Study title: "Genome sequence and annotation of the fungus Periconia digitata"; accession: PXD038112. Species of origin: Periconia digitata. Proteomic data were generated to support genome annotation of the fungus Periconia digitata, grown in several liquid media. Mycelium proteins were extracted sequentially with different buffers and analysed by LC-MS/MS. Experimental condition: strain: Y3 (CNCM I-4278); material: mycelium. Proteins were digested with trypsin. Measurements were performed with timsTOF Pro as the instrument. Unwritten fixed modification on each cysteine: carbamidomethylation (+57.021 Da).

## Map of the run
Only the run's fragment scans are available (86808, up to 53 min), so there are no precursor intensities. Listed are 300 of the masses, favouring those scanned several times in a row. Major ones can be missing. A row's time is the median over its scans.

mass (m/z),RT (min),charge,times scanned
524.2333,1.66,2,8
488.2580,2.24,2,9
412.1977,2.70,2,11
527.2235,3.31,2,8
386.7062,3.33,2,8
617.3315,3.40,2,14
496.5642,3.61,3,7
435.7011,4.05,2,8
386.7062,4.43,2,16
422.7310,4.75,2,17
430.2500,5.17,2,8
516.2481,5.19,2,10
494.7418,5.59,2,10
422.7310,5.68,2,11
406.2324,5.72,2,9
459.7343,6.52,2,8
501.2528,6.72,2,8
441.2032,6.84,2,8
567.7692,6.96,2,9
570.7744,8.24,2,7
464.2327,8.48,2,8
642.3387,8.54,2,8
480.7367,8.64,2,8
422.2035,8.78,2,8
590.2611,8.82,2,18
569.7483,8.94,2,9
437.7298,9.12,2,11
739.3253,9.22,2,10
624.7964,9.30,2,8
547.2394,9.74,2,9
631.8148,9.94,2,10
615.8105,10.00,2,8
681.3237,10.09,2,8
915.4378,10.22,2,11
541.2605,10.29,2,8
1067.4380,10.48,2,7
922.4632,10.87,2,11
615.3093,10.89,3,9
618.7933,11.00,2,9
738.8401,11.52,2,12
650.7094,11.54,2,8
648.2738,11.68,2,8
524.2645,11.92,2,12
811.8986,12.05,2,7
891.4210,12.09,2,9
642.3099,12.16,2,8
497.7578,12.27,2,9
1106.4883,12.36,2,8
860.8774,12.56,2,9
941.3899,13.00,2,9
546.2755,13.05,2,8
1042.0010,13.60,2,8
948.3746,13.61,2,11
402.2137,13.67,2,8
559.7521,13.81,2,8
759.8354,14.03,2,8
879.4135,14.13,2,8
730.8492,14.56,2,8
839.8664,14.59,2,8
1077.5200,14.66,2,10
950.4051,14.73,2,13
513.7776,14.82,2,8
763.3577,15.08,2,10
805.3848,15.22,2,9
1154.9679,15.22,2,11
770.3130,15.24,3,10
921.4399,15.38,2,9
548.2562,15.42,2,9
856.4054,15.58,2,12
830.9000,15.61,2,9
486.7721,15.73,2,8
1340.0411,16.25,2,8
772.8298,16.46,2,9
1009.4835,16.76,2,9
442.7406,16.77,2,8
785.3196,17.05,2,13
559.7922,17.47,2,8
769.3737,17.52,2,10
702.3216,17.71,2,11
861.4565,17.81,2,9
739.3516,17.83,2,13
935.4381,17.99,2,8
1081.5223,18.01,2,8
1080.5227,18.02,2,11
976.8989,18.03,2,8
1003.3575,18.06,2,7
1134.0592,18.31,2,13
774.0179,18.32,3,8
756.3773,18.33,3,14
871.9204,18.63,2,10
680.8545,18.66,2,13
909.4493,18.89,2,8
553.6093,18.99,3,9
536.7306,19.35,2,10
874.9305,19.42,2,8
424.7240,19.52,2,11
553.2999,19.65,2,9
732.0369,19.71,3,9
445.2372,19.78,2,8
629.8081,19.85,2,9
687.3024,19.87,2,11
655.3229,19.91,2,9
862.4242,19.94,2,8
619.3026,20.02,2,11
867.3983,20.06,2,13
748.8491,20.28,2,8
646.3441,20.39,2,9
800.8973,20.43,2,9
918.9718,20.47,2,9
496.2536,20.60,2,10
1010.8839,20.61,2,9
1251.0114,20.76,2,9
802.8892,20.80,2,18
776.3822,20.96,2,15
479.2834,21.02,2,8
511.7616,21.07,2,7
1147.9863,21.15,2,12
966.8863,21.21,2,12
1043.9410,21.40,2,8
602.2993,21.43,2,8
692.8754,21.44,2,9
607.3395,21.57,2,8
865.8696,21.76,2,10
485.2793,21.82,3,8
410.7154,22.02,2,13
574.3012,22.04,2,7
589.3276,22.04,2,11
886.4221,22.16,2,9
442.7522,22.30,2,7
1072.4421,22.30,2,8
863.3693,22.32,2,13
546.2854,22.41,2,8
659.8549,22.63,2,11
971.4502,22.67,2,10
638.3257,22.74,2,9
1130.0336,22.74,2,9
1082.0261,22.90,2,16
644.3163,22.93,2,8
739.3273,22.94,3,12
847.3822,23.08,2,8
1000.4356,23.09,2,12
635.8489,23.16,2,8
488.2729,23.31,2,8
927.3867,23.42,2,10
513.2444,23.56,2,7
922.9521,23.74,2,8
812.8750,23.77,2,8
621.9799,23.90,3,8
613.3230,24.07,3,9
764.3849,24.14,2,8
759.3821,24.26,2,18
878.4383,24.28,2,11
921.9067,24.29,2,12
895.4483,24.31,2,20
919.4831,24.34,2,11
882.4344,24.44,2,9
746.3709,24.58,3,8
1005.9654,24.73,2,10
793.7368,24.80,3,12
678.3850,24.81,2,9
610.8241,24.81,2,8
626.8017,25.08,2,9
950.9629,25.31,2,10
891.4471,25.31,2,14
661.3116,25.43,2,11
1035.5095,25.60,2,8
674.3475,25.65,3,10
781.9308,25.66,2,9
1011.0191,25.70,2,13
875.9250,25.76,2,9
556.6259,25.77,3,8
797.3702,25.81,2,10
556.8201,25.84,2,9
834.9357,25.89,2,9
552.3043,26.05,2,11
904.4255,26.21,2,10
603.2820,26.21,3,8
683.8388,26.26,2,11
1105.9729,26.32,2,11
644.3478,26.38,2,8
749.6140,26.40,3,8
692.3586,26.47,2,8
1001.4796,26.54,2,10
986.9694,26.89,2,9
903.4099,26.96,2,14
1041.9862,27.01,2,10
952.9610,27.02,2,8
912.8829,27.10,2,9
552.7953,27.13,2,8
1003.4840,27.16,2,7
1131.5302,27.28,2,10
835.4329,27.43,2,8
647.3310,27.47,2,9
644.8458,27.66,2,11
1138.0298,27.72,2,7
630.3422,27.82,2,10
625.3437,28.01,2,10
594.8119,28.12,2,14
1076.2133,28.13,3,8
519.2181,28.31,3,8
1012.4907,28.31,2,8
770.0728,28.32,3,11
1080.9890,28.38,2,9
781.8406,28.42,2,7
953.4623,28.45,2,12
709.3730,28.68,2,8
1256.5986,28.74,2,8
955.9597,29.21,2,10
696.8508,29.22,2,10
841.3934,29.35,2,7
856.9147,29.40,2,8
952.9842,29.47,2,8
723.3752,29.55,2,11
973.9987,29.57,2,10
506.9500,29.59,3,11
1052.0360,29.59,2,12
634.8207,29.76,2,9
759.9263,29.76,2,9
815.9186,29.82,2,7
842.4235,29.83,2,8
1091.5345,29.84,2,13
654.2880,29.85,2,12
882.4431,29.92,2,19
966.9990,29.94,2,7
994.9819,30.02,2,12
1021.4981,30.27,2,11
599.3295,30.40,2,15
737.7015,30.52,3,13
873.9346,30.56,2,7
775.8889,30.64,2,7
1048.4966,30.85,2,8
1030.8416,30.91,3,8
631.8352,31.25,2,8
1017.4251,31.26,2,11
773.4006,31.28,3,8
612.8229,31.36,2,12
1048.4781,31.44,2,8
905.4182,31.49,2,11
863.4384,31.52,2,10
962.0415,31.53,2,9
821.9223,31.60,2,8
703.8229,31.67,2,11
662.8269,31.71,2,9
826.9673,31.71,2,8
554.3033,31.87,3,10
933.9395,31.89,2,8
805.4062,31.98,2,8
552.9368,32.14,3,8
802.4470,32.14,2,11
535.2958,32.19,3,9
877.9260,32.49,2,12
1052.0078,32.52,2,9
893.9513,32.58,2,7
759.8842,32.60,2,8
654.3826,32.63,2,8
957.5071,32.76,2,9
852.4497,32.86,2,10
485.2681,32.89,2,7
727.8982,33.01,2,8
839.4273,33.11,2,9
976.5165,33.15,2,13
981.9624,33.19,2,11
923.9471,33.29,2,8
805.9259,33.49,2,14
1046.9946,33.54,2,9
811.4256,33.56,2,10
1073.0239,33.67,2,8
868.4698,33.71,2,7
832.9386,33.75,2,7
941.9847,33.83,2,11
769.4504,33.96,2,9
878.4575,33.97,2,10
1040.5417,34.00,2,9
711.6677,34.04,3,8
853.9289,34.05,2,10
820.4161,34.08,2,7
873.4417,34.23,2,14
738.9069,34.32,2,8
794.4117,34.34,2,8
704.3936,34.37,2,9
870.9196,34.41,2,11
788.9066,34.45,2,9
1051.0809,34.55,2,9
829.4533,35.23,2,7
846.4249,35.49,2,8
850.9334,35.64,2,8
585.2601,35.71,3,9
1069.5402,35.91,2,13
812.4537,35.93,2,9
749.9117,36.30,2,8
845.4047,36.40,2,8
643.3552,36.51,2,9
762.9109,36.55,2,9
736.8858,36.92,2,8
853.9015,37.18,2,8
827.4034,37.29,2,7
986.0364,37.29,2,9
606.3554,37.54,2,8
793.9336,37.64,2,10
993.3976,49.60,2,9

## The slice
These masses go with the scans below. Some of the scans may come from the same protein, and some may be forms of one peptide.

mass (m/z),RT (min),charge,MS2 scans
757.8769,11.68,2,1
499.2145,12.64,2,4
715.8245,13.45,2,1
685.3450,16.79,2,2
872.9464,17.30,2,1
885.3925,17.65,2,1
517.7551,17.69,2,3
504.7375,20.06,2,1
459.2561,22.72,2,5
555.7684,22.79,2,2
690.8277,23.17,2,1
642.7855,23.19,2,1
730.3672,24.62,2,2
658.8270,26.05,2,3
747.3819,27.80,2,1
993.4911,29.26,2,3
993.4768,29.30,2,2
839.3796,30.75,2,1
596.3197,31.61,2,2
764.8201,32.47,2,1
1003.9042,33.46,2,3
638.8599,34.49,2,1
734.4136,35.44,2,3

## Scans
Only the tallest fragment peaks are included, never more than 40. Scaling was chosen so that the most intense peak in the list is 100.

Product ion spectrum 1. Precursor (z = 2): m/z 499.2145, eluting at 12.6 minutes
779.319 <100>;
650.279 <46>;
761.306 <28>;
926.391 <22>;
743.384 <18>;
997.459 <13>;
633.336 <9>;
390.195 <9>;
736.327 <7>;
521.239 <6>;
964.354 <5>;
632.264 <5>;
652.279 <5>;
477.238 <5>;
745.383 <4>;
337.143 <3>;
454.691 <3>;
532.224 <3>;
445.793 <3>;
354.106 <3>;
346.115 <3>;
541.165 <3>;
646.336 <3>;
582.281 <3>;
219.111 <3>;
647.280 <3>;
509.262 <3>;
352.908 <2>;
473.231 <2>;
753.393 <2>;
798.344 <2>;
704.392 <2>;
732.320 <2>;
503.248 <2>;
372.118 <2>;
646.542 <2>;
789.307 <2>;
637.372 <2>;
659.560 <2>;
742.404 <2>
Plausible peptides:
  AFEEMGEGK (confidence 0.99)
From: Xylulose kinase (PDIGIT_LOCUS10072, A0A9W4XTF0)
Annotated peaks:
779.32 → y7
650.28 → y6
761.31 → y7-H2O
926.39 → y8
390.20 → y4
521.24 → y5
632.26 → y6-H2O
454.69 → y8-H2O^2
219.11 → b2

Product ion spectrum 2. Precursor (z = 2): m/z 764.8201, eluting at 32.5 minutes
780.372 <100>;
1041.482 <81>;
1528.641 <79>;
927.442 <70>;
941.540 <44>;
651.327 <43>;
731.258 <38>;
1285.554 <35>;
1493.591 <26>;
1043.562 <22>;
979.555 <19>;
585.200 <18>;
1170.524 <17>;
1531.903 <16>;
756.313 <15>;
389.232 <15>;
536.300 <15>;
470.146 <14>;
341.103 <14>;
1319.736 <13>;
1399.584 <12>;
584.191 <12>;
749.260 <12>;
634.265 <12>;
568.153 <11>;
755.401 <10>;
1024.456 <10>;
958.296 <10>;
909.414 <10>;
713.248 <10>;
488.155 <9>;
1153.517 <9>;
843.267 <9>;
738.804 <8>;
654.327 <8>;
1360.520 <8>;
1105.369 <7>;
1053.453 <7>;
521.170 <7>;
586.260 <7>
Plausible peptides:
  ENDENFEDFLEK (confidence 0.99)
From: Xylulose kinase (PDIGIT_LOCUS10072, A0A9W4XTF0)
Annotated peaks:
780.37 → y6
1041.48 → y8
927.44 → y7
651.33 → y5
731.26 → b6-H2O
1285.55 → y10
1170.52 → y9
756.31 → precursor-NH3^2
389.23 → y3
536.30 → y4
470.15 → b4-H2O
341.10 → b3-H2O
1399.58 → y11
584.19 → b5-H2O
749.26 → b6
634.27 → y10-H2O^2
1024.46 → y8-NH3
909.41 → y7-H2O
488.16 → b4
1153.52 → y9-NH3

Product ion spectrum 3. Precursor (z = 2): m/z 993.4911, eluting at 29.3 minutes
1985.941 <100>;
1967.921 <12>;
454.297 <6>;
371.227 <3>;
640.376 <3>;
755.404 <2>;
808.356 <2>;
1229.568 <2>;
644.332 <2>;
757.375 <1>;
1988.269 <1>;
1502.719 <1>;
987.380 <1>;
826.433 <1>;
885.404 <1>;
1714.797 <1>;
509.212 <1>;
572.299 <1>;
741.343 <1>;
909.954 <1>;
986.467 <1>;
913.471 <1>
Plausible peptides:
  LSAVNSANDNSSADWPIPK (confidence 0.90)
From: Xylulose kinase (PDIGIT_LOCUS10072, A0A9W4XTF0)
Annotated peaks:
1985.94 → precursor
454.30 → y4
371.23 → b4
640.38 → y5
755.40 → y6
808.36 → y15^2
1229.57 → y11
757.38 → b8
826.43 → y7
1714.80 → y16
572.30 → b6
913.47 → y8

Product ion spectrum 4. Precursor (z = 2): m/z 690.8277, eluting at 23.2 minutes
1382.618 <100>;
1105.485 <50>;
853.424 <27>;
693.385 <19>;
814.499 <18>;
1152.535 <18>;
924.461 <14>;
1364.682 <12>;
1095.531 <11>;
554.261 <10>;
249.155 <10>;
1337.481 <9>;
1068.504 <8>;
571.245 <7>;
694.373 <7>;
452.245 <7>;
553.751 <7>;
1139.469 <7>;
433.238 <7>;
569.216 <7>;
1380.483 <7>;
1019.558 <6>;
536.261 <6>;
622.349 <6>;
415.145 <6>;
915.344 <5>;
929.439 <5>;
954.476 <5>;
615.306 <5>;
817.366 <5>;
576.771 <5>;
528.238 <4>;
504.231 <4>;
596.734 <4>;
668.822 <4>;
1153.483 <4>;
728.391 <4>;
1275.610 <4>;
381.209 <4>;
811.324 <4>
Plausible peptides:
  DIGGNACALGAAYK (confidence 0.99)
From: Xylulose kinase (PDIGIT_LOCUS10072, A0A9W4XTF0)
Annotated peaks:
853.42 → y8
693.39 → y7
1152.54 → y12
924.46 → y9
452.25 → y4
622.35 → y6
576.77 → y12^2
528.24 → b6
381.21 → y3

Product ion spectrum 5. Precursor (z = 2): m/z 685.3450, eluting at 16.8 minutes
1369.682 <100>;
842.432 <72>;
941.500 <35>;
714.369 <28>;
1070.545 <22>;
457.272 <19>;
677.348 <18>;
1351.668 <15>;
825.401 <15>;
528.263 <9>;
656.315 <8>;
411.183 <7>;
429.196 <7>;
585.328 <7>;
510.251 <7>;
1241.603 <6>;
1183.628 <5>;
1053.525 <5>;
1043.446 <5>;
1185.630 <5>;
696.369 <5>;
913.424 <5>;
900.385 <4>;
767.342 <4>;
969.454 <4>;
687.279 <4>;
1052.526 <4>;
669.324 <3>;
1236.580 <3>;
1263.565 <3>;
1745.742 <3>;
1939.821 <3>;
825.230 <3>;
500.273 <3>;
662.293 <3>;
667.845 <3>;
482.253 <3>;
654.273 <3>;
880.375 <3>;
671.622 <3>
Plausible peptides:
  EGIEVQEQGPGVK (confidence 0.99)
From: Adenosine deaminase domain-containing protein (PDIGIT_LOCUS14183, A0A9W4URU7)
Annotated peaks:
1369.68 → precursor
842.43 → y8
941.50 → y9
714.37 → y7
1070.55 → y10
457.27 → y5
825.40 → y8-NH3
528.26 → b5
656.32 → b6
411.18 → b4-H2O
429.20 → b4
585.33 → y6
510.25 → b5-H2O
1183.63 → y11
1053.53 → y10-NH3
696.37 → y7-H2O
913.42 → b8
767.34 → b7-H2O
1052.53 → y10-H2O

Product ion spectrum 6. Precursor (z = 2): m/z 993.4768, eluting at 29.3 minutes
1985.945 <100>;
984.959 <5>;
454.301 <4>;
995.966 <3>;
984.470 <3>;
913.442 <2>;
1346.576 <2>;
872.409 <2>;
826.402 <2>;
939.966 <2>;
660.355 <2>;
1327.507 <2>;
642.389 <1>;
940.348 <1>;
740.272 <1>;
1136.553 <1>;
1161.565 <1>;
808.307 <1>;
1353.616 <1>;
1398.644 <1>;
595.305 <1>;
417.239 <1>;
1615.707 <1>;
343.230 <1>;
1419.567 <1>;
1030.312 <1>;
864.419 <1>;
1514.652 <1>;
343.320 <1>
Plausible peptides:
  LSAVNSANDNSSADWPIPK (confidence 0.60)
  anything else (confidence 0.40)
From: Xylulose kinase (PDIGIT_LOCUS10072, A0A9W4XTF0), if the peptide is right
Annotated peaks:
1985.95 → precursor
984.96 → precursor-NH3^2
454.30 → y4
984.47 → precursor-H2O^2
1346.58 → b14
872.41 → b9
1615.71 → y15
1514.65 → b15-H2O

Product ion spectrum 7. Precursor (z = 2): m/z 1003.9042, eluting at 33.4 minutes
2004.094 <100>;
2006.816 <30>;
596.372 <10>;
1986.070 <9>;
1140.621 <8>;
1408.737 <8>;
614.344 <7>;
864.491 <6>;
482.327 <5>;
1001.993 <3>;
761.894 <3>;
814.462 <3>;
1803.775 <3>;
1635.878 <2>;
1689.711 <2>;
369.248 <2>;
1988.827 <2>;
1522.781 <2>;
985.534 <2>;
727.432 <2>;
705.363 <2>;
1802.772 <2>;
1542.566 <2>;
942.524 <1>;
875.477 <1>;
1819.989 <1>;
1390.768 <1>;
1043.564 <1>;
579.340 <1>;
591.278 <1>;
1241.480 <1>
Plausible peptides:
  GFLFGDEDEGDSFSQGGDK (confidence 0.60)
  anything else (confidence 0.40)
From: Rab-GAP TBC domain-containing protein (PDIGIT_LOCUS6215, A0A9W4UD49), if the peptide is right
Annotated peaks:
2006.82 → precursor
1542.57 → y15
591.28 → y6
1241.48 → y12

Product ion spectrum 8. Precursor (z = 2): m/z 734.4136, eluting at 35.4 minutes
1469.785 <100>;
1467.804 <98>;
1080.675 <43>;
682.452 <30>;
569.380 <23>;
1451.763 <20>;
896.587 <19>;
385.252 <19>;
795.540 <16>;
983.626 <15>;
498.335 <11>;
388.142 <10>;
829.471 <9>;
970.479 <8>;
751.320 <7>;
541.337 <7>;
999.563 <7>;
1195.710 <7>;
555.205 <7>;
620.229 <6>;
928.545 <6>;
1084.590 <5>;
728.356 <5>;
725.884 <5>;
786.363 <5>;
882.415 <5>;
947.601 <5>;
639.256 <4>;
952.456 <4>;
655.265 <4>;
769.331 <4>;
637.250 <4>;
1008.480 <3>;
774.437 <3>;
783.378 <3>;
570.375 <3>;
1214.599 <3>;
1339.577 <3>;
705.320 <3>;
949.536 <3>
Plausible peptides:
  TGDNPSTILALPLR (confidence 0.99)
From: Xylulose kinase (PDIGIT_LOCUS10072, A0A9W4XTF0)
Annotated peaks:
1467.80 → precursor
1080.68 → y10
682.45 → y6
569.38 → y5
896.59 → y8
385.25 → y3
795.54 → y7
983.63 → y9
498.34 → y4
388.14 → b4
970.48 → b10
555.21 → b6-NH3
725.88 → precursor-NH3^2
786.36 → b8
882.42 → b9-NH3
952.46 → b10-H2O
655.27 → b7-H2O
769.33 → b8-NH3

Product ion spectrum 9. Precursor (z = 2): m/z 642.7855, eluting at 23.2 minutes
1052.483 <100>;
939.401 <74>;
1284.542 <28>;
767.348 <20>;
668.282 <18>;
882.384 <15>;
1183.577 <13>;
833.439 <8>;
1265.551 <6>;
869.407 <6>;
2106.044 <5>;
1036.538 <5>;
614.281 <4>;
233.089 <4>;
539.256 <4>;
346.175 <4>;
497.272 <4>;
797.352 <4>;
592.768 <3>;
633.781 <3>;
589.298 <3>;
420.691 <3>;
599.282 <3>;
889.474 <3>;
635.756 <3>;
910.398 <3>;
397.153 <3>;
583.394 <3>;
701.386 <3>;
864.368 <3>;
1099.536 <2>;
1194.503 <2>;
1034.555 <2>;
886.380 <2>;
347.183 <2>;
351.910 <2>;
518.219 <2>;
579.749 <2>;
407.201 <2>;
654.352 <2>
Plausible peptides:
  TMLGDVYEDGGK (confidence 0.90)
From: Xylulose kinase (PDIGIT_LOCUS10072, A0A9W4XTF0)
Annotated peaks:
1052.48 → y10
939.40 → y9
767.35 → y7
668.28 → y6
882.38 → y8
233.09 → b2
346.18 → b3
633.78 → precursor-H2O^2
599.28 → b6-H2O
864.37 → y8-H2O
518.22 → b5

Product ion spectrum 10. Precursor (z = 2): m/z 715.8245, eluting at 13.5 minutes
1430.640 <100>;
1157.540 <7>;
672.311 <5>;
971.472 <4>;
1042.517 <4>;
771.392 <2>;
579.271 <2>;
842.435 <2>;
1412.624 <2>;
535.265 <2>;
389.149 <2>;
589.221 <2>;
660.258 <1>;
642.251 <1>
Plausible peptides:
  SWDAEAVHTASEK (confidence 0.99)
From: Adenosine deaminase domain-containing protein (PDIGIT_LOCUS14183, A0A9W4URU7)
Annotated peaks:
1430.64 → precursor
1157.54 → y11
672.31 → y12^2
971.47 → y9
1042.52 → y10
771.39 → y7
579.27 → y11^2
842.44 → y8
535.27 → y5
389.15 → b3
589.22 → b5
660.26 → b6
642.25 → b6-H2O

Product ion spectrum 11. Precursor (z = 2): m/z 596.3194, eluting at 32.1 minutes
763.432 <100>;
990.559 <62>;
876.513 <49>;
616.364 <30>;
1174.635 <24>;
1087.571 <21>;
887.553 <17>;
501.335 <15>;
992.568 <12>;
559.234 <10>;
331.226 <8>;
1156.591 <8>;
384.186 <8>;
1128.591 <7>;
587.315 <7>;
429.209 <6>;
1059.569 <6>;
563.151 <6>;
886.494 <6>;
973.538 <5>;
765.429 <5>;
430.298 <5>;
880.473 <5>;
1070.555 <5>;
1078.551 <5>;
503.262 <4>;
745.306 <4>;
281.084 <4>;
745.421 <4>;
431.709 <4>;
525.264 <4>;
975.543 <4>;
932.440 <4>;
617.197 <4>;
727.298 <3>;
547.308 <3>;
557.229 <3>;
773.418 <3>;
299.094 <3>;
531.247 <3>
Plausible peptides:
  NSNLFDAVALK (confidence 0.99)
From: Adenosine deaminase domain-containing protein (PDIGIT_LOCUS14183, A0A9W4URU7)
Annotated peaks:
763.43 → y7
990.56 → y9
876.51 → y8
616.36 → y6
501.34 → y5
331.23 → y3
587.32 → precursor-H2O^2
429.21 → b4
1059.57 → y10-H2O
973.54 → y9-NH3
430.30 → y4
745.31 → b7-NH3
745.42 → y7-H2O
932.44 → b9
299.09 → b3-NH3

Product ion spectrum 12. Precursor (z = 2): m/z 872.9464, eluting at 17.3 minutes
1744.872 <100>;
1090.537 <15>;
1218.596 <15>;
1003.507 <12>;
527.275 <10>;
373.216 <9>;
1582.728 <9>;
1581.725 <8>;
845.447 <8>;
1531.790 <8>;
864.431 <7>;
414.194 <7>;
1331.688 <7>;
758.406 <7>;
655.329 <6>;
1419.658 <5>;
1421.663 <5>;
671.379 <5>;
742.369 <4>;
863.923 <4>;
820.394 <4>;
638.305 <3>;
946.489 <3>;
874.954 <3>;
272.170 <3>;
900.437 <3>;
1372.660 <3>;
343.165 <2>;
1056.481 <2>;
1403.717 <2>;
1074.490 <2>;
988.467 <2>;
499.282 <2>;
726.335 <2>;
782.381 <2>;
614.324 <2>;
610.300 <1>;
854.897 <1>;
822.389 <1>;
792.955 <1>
Plausible peptides:
  NVEAIQSGTSSGQITPR (confidence 0.99)
From: Rab-GAP TBC domain-containing protein (PDIGIT_LOCUS6215, A0A9W4UD49)
Annotated peaks:
1744.87 → precursor
1090.54 → y11
1218.60 → y12
1003.51 → y10
527.28 → b5
373.22 → y3
845.45 → y8
864.43 → precursor-NH3^2
414.19 → b4
1331.69 → y13
758.41 → y7
655.33 → b6
671.38 → y6
742.37 → b7
863.92 → precursor-H2O^2
638.31 → b6-NH3
946.49 → y9
272.17 → y2
900.44 → b9
1372.66 → b14
343.17 → b3
1056.48 → b11-H2O
1074.49 → b11
499.28 → a5

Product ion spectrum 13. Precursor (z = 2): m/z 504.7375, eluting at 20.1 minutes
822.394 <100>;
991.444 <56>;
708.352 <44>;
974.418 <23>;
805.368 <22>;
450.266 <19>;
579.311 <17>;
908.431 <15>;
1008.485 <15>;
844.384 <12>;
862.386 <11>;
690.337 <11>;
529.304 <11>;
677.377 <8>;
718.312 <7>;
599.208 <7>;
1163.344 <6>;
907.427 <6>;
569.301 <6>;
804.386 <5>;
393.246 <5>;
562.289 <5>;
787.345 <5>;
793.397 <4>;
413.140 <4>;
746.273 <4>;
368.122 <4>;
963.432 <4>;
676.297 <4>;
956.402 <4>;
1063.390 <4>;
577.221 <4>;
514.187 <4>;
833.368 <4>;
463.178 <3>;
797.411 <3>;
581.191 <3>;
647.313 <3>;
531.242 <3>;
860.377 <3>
Plausible peptides:
  WNEEGFVK (confidence 0.99)
From: Xylulose kinase (PDIGIT_LOCUS10072, A0A9W4XTF0)
Annotated peaks:
822.39 → y7
708.35 → y6
805.37 → y7-NH3
450.27 → y4
579.31 → y5
690.34 → y6-H2O
599.21 → b5-NH3
804.39 → y7-H2O
393.25 → y3
562.29 → y5-NH3
413.14 → b3-NH3
746.27 → b6-NH3
463.18 → internal-EEGF

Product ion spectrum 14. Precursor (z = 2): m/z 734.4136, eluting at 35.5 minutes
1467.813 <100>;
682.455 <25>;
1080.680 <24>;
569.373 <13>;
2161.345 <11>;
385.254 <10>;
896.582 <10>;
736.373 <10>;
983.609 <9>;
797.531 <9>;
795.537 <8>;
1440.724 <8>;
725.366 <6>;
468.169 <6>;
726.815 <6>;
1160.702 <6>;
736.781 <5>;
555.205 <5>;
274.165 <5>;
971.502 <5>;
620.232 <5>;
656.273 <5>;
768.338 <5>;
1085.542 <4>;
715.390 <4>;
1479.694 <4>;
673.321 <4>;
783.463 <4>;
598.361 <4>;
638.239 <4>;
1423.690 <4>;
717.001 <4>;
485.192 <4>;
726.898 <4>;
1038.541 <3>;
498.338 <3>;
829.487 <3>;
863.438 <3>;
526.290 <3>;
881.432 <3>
The same precursor as scan 8 and at about the same time. The peaks in common include that scan's y3, y4, y5, y6, y7, y8, y9 and y10.
Plausible peptides:
  TGDNPSTILALPLR (confidence 0.99)
From: Xylulose kinase (PDIGIT_LOCUS10072, A0A9W4XTF0)
Annotated peaks:
1467.81 → precursor
682.46 → y6
1080.68 → y10
569.37 → y5
385.25 → y3
896.58 → y8
983.61 → y9
795.54 → y7
468.17 → b5-NH3
555.21 → b6-NH3
768.34 → b8-H2O
485.19 → b5
498.34 → y4
881.43 → b9-H2O

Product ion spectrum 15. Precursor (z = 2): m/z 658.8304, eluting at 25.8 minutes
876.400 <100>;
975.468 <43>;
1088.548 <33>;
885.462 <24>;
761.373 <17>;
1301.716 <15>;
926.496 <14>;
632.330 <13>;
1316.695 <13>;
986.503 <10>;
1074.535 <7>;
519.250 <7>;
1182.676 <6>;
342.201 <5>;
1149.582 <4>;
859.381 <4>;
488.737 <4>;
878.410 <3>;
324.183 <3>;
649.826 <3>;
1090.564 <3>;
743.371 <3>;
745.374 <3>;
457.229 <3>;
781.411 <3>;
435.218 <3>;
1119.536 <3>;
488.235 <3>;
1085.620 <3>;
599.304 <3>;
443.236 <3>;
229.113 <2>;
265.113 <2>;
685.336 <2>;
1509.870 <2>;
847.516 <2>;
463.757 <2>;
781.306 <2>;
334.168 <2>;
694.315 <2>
Plausible peptides:
  EVLVDEINETR (confidence 0.99)
From: Adenosine deaminase domain-containing protein (PDIGIT_LOCUS14183, A0A9W4URU7)
Annotated peaks:
876.40 → y7
975.47 → y8
1088.55 → y9
761.37 → y6
632.33 → y5
519.25 → y4
342.20 → b3
859.38 → y7-NH3
649.83 → precursor-H2O^2
743.37 → y6-H2O
457.23 → internal-LVDE
488.24 → y8^2
229.11 → b2
685.34 → b6

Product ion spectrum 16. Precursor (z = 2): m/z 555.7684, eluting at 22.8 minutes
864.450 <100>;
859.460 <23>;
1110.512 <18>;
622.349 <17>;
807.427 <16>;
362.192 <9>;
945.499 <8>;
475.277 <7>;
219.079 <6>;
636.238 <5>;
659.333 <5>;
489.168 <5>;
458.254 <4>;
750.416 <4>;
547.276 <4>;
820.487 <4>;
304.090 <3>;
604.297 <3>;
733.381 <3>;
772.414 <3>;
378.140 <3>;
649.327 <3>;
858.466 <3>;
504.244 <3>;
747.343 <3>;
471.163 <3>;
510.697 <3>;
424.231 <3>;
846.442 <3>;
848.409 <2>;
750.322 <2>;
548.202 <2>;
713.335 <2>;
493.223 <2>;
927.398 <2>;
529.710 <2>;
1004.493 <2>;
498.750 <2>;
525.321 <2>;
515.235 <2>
Plausible peptides:
  DMGGQFLTNK (confidence 0.90)
From: Adenosine deaminase domain-containing protein (PDIGIT_LOCUS14183, A0A9W4URU7)
Annotated peaks:
864.45 → y8
1110.51 → precursor
622.35 → y5
807.43 → y7
219.08 → a2
636.24 → b6
489.17 → b5
458.25 → y4-NH3
304.09 → b3
733.38 → y6-NH3
471.16 → b5-H2O
846.44 → y8-H2O

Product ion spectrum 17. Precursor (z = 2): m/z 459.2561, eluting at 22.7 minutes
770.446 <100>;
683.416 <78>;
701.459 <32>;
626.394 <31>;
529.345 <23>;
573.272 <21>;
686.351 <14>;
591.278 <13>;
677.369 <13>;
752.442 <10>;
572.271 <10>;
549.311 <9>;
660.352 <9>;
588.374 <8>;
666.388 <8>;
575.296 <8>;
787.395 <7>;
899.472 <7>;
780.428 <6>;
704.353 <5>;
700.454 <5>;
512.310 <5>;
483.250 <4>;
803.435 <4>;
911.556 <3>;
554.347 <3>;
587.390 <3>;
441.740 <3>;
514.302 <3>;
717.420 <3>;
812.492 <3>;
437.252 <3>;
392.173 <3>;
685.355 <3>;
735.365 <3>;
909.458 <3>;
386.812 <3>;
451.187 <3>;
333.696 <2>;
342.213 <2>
Plausible peptides:
  FSGPQILR (confidence 0.75)
  anything else (confidence 0.25)
From: Xylulose kinase (PDIGIT_LOCUS10072, A0A9W4XTF0), if the peptide is right
Annotated peaks:
770.45 → y7
683.42 → y6
626.39 → y5
529.35 → y4
752.44 → y7-H2O
666.39 → y6-NH3
512.31 → y4-NH3
333.70 → y6-NH3^2
342.21 → y6^2

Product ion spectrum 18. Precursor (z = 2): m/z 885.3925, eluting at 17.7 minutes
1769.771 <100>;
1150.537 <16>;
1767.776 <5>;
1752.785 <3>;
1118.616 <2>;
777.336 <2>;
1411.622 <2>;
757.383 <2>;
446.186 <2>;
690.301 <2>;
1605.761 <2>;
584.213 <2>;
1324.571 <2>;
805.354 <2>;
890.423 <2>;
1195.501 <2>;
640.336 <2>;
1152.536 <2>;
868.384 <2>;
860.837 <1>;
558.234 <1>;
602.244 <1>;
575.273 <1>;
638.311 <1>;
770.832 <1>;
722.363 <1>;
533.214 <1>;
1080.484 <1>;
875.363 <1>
Plausible peptides:
  TGAESSSPYLSDPESSR (confidence 0.99)
From: WH2 domain-containing protein (PDIGIT_LOCUS952, A0A9W4XGR4)
Annotated peaks:
1769.77 → precursor
1150.54 → y10
777.34 → y7
1411.62 → y13
446.19 → b5
690.30 → y6
1324.57 → y12
890.42 → y8
1195.50 → b12
602.24 → b7-H2O
575.27 → y5
770.83 → y14^2
533.21 → b6
1080.48 → b11

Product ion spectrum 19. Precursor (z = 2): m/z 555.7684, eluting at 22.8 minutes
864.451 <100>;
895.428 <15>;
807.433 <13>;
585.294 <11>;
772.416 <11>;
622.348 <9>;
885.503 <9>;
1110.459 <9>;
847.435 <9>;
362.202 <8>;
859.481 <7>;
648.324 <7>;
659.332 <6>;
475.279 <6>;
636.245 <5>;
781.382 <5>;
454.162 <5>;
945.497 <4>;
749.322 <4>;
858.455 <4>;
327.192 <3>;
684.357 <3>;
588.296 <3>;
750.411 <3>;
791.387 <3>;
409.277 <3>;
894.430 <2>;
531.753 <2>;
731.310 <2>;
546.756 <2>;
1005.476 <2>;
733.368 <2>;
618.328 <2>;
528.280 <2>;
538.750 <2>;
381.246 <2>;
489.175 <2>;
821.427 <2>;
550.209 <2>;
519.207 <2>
The same precursor as scan 16 and at about the same time. Recurring here: scan 16's b5, b6, y5, y7 and y8.
Plausible peptides:
  DMGGQFLTNK (confidence 0.90)
From: Adenosine deaminase domain-containing protein (PDIGIT_LOCUS14183, A0A9W4URU7)
Annotated peaks:
864.45 → y8
807.43 → y7
622.35 → y5
847.44 → y8-NH3
362.20 → y3
475.28 → y4
636.25 → b6
749.32 → b7
750.41 → y6
731.31 → b7-H2O
546.76 → precursor-H2O^2
489.18 → b5

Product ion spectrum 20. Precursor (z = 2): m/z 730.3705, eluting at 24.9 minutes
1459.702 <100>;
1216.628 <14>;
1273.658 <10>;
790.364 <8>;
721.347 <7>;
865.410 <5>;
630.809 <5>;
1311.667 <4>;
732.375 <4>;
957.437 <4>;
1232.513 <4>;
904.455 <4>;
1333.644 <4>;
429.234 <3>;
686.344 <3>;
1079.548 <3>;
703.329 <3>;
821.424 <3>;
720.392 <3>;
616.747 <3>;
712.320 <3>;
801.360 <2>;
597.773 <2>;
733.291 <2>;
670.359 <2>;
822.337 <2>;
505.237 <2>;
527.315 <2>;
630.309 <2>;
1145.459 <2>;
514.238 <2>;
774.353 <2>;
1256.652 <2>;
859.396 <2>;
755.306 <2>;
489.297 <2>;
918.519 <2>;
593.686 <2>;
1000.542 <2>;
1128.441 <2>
Plausible peptides: none found

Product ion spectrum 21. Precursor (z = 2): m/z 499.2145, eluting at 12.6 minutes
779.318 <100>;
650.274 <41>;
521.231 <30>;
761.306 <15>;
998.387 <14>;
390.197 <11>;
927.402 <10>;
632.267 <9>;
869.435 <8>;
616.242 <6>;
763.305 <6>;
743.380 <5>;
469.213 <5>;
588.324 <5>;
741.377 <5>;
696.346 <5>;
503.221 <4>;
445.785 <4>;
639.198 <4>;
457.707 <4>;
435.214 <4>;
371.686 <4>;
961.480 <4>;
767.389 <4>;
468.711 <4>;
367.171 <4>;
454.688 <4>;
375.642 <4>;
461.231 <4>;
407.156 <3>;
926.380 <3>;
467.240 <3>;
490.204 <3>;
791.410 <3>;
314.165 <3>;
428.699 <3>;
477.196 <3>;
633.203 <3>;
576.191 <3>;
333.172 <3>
Same precursor as scan 1 and at about the same time. Recurring here: scan 1's y4, y5, y6, y7 and y8.
Plausible peptides:
  AFEEMGEGK (confidence 0.99)
From: Xylulose kinase (PDIGIT_LOCUS10072, A0A9W4XTF0)
Annotated peaks:
779.32 → y7
650.27 → y6
521.23 → y5
761.31 → y7-H2O
390.20 → y4
632.27 → y6-H2O
503.22 → y5-H2O
454.69 → y8-H2O^2
926.38 → y8
490.20 → precursor-H2O^2
477.20 → b4
333.17 → y3

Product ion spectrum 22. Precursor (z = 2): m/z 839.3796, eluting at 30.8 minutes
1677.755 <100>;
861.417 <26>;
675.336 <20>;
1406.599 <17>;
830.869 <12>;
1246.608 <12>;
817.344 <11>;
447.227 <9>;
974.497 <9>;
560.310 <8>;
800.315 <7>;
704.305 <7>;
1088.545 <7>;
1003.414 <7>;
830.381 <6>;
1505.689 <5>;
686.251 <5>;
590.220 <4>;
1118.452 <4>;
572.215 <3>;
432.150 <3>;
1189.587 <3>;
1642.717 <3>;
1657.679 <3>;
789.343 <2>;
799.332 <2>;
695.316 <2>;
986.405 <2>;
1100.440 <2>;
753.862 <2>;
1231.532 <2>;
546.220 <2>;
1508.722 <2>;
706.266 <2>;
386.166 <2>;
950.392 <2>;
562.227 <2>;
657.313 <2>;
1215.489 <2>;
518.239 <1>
Plausible peptides:
  GDVCGTNLWDINTGR (confidence 0.99)
From: Xylulose kinase (PDIGIT_LOCUS10072, A0A9W4XTF0)
Annotated peaks:
1677.76 → precursor
861.42 → y7
675.34 → y6
830.87 → precursor-NH3^2
1246.61 → y11
817.34 → b8
447.23 → y4
974.50 → y8
560.31 → y5
800.32 → b8-NH3
1088.55 → y9
1003.41 → b9
830.38 → precursor-H2O^2
686.25 → b7-H2O
590.22 → b6
1118.45 → b10
432.15 → b4
1189.59 → y10
799.33 → b8-H2O
1100.44 → b10-H2O
1231.53 → b11
562.23 → a6

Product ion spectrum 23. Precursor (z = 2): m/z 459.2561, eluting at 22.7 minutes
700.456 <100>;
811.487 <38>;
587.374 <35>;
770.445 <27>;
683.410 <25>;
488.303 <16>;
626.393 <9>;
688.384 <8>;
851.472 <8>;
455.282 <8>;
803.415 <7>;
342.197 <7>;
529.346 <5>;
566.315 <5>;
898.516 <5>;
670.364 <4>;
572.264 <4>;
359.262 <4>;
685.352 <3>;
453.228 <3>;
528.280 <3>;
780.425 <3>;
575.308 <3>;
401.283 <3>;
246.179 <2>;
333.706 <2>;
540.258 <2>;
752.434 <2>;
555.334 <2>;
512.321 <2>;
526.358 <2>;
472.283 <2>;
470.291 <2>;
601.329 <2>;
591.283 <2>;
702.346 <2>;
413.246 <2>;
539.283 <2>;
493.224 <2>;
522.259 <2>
Plausible peptides:
  FSGPQILR (confidence 0.95)
From: Xylulose kinase (PDIGIT_LOCUS10072, A0A9W4XTF0)
Annotated peaks:
770.45 → y7
683.41 → y6
626.39 → y5
529.35 → y4
401.28 → y3
752.43 → y7-H2O
Likely co-fragmented peptide: SQLVELVK (2+, m/z 458.27): y2 246.18, y3 359.26, y4 488.30, y5 587.37, y6 700.46

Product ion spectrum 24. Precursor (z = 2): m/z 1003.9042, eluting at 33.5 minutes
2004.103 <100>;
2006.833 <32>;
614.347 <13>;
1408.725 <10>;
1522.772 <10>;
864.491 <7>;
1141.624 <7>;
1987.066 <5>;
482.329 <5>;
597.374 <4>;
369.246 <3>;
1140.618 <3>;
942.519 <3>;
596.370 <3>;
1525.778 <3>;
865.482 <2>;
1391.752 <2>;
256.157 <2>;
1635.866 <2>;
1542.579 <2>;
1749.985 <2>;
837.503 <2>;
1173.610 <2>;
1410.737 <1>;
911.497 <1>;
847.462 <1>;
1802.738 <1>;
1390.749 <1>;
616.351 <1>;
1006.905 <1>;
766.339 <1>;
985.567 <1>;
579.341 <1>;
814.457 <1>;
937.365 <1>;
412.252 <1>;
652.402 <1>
Plausible peptides:
  GFLFGDEDEGDSFSQGGDK (confidence 0.60)
  anything else (confidence 0.40)
From: Rab-GAP TBC domain-containing protein (PDIGIT_LOCUS6215, A0A9W4UD49), if the peptide is right
Annotated peaks:
2006.83 → precursor
1542.58 → y15
1802.74 → y17
766.34 → b7

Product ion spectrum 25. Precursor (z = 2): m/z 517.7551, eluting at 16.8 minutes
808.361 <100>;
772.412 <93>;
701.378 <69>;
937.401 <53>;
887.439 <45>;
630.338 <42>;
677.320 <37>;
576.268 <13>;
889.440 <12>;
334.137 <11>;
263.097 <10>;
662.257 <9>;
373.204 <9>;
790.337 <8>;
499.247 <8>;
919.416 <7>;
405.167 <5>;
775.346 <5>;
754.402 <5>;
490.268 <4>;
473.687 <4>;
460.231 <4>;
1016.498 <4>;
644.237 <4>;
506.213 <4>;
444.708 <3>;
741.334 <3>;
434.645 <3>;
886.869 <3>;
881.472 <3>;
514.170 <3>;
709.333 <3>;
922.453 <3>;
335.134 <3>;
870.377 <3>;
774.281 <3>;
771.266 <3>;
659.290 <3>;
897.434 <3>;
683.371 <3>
Plausible peptides:
  FDAALGSPEK (confidence 0.99)
From: Xylulose kinase (PDIGIT_LOCUS10072, A0A9W4XTF0)
Annotated peaks:
772.41 → y8
701.38 → y7
887.44 → y9
630.34 → y6
334.14 → b3
263.10 → b2
373.20 → y3
499.25 → y5-H2O
405.17 → b4
754.40 → y8-H2O
460.23 → y4
683.37 → y7-H2O
Likely co-fragmented peptide: VEMTNWEK (2+, m/z 518.73): y4 576.27, y5 677.32, y6 808.36, y7 937.40

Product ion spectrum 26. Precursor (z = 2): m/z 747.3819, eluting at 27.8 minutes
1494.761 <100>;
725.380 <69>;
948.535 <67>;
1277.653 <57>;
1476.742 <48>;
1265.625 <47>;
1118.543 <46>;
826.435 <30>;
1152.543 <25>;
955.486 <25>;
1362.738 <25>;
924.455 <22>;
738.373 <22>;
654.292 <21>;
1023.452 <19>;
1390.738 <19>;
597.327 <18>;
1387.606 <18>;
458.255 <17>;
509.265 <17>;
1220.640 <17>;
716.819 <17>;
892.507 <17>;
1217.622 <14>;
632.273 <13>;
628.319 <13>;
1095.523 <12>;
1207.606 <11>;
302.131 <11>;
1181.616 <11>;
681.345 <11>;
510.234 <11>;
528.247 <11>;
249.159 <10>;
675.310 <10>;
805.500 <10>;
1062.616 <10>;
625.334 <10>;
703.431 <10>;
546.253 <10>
Plausible peptides:
  LDIGGNACALGAAYK (confidence 0.85)
  anything else (confidence 0.15)
From: Xylulose kinase (PDIGIT_LOCUS10072, A0A9W4XTF0)
Annotated peaks:
1265.63 → y13
1152.54 → y12
924.46 → y9
738.37 → precursor-H2O^2
509.27 → y5
1095.52 → y11

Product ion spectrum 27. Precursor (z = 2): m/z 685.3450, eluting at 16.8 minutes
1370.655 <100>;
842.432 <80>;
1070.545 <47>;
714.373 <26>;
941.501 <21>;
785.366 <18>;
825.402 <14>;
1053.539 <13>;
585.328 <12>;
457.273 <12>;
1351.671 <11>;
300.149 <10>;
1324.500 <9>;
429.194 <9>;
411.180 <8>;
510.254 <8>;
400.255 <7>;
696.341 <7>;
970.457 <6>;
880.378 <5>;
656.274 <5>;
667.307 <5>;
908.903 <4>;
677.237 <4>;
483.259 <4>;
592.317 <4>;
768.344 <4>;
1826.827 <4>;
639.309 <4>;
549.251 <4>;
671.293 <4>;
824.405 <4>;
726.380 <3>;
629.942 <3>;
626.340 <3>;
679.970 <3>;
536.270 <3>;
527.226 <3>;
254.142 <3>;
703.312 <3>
Same precursor as scan 5 and at about the same time. Recurring here: scan 5's b4, y5, y6, y7, y8, y9 and y10.
Plausible peptides:
  EGIEVQEQGPGVK (confidence 0.99)
From: Adenosine deaminase domain-containing protein (PDIGIT_LOCUS14183, A0A9W4URU7)
Annotated peaks:
842.43 → y8
1070.55 → y10
714.37 → y7
941.50 → y9
785.37 → b7
825.40 → y8-NH3
585.33 → y6
457.27 → y5
429.19 → b4
411.18 → b4-H2O
510.25 → b5-H2O
400.26 → y4
970.46 → b9
592.32 → y11^2
768.34 → b7-NH3

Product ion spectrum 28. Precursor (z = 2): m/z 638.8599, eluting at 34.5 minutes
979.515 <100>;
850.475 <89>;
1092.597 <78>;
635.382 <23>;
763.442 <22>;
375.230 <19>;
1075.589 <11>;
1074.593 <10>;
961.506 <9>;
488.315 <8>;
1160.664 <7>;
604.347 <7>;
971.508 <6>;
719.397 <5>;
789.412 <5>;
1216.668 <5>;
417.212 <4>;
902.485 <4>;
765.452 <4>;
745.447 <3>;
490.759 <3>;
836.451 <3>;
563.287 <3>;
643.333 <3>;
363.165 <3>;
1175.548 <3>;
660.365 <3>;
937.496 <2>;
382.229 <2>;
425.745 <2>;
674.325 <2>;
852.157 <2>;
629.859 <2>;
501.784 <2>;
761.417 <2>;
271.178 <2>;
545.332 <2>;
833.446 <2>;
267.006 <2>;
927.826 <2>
Plausible peptides:
  AILESQFLSLR (confidence 0.99)
From: Xylulose kinase (PDIGIT_LOCUS10072, A0A9W4XTF0)
Annotated peaks:
979.52 → y8
850.48 → y7
1092.60 → y9
635.38 → y5
763.44 → y6
375.23 → y3
1075.59 → y9-NH3
1074.59 → y9-H2O
961.51 → y8-H2O
488.32 → y4
971.51 → b9-H2O
789.41 → b7
902.49 → b8
363.17 → internal-SQF
382.23 → y6^2
425.75 → y7^2
629.86 → precursor-H2O^2
761.42 → a7
271.18 → y2-NH3
833.45 → y7-NH3

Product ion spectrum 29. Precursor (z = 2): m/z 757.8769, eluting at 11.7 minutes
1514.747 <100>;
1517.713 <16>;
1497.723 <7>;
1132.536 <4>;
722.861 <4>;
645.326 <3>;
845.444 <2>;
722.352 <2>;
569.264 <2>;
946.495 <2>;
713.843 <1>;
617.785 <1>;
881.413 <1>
Plausible peptides:
  APTNGQTSIAEQAAR (confidence 0.90)
From: WH2 domain-containing protein (PDIGIT_LOCUS952, A0A9W4XGR4)
Annotated peaks:
1514.75 → precursor
645.33 → y6
845.44 → y8
722.35 → y14^2
569.26 → b6
946.50 → y9
713.84 → y14-NH3^2

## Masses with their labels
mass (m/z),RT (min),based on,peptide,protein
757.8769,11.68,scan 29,APTNGQTSIAEQAAR,WH2 domain-containing protein (A0A9W4XGR4)
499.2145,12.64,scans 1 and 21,AFEEMGEGK,Xylulose kinase (A0A9W4XTF0)
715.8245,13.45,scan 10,SWDAEAVHTASEK,Adenosine deaminase domain-containing protein (A0A9W4URU7)
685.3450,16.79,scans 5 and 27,EGIEVQEQGPGVK,Adenosine deaminase domain-containing protein (A0A9W4URU7)
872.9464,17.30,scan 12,NVEAIQSGTSSGQITPR,Rab-GAP TBC domain-containing protein (A0A9W4UD49)
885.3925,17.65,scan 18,TGAESSSPYLSDPESSR,WH2 domain-containing protein (A0A9W4XGR4)
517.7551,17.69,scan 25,FDAALGSPEK,Xylulose kinase (A0A9W4XTF0)
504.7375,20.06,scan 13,WNEEGFVK,Xylulose kinase (A0A9W4XTF0)
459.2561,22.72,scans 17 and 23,FSGPQILR,Xylulose kinase (A0A9W4XTF0)
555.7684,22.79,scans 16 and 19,DMGGQFLTNK,Adenosine deaminase domain-containing protein (A0A9W4URU7)
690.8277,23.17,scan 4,DIGGNACALGAAYK,Xylulose kinase (A0A9W4XTF0)
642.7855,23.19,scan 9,TMLGDVYEDGGK,Xylulose kinase (A0A9W4XTF0)
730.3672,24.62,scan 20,unlabelled,-
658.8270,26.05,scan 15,EVLVDEINETR,Adenosine deaminase domain-containing protein (A0A9W4URU7)
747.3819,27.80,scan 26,LDIGGNACALGAAYK,Xylulose kinase (A0A9W4XTF0)
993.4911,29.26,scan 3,LSAVNSANDNSSADWPIPK,Xylulose kinase (A0A9W4XTF0)
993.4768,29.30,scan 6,LSAVNSANDNSSADWPIPK (uncertain),"Xylulose kinase (A0A9W4XTF0), if the peptide is right"
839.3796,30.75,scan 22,GDVCGTNLWDINTGR,Xylulose kinase (A0A9W4XTF0)
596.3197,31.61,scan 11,NSNLFDAVALK,Adenosine deaminase domain-containing protein (A0A9W4URU7)
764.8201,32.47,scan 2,ENDENFEDFLEK,Xylulose kinase (A0A9W4XTF0)
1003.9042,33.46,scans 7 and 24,GFLFGDEDEGDSFSQGGDK (uncertain),"Rab-GAP TBC domain-containing protein (A0A9W4UD49), if the peptide is right"
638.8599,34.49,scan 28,AILESQFLSLR,Xylulose kinase (A0A9W4XTF0)
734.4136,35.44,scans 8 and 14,TGDNPSTILALPLR,Xylulose kinase (A0A9W4XTF0)

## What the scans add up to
- Scans 1, 2, 3, 4, 8, 9, 13, 14, 21, 22, 23, 25, 26 and 28: 12 peptides of Xylulose kinase (PDIGIT_LOCUS10072, A0A9W4XTF0). These scans cover residues 152-161, 174-181, 217-231, 251-262, 287-300, 423-441, 446-456, 505-519, 527-538, 540-547 and 575-583 of its 594 residues. Scans 6 and 17 may belong here too.
- Scans 5, 10, 11, 15, 16, 19 and 27: 5 peptides of Adenosine deaminase domain-containing protein (PDIGIT_LOCUS14183, A0A9W4URU7). These scans cover residues 104-116, 151-160, 509-519 and 665-688 of its 700 residues.
- Scans 18 and 29: 2 peptides of WH2 domain-containing protein (PDIGIT_LOCUS952, A0A9W4XGR4). These scans cover residues 148-164 and 353-367 of its 493 residues.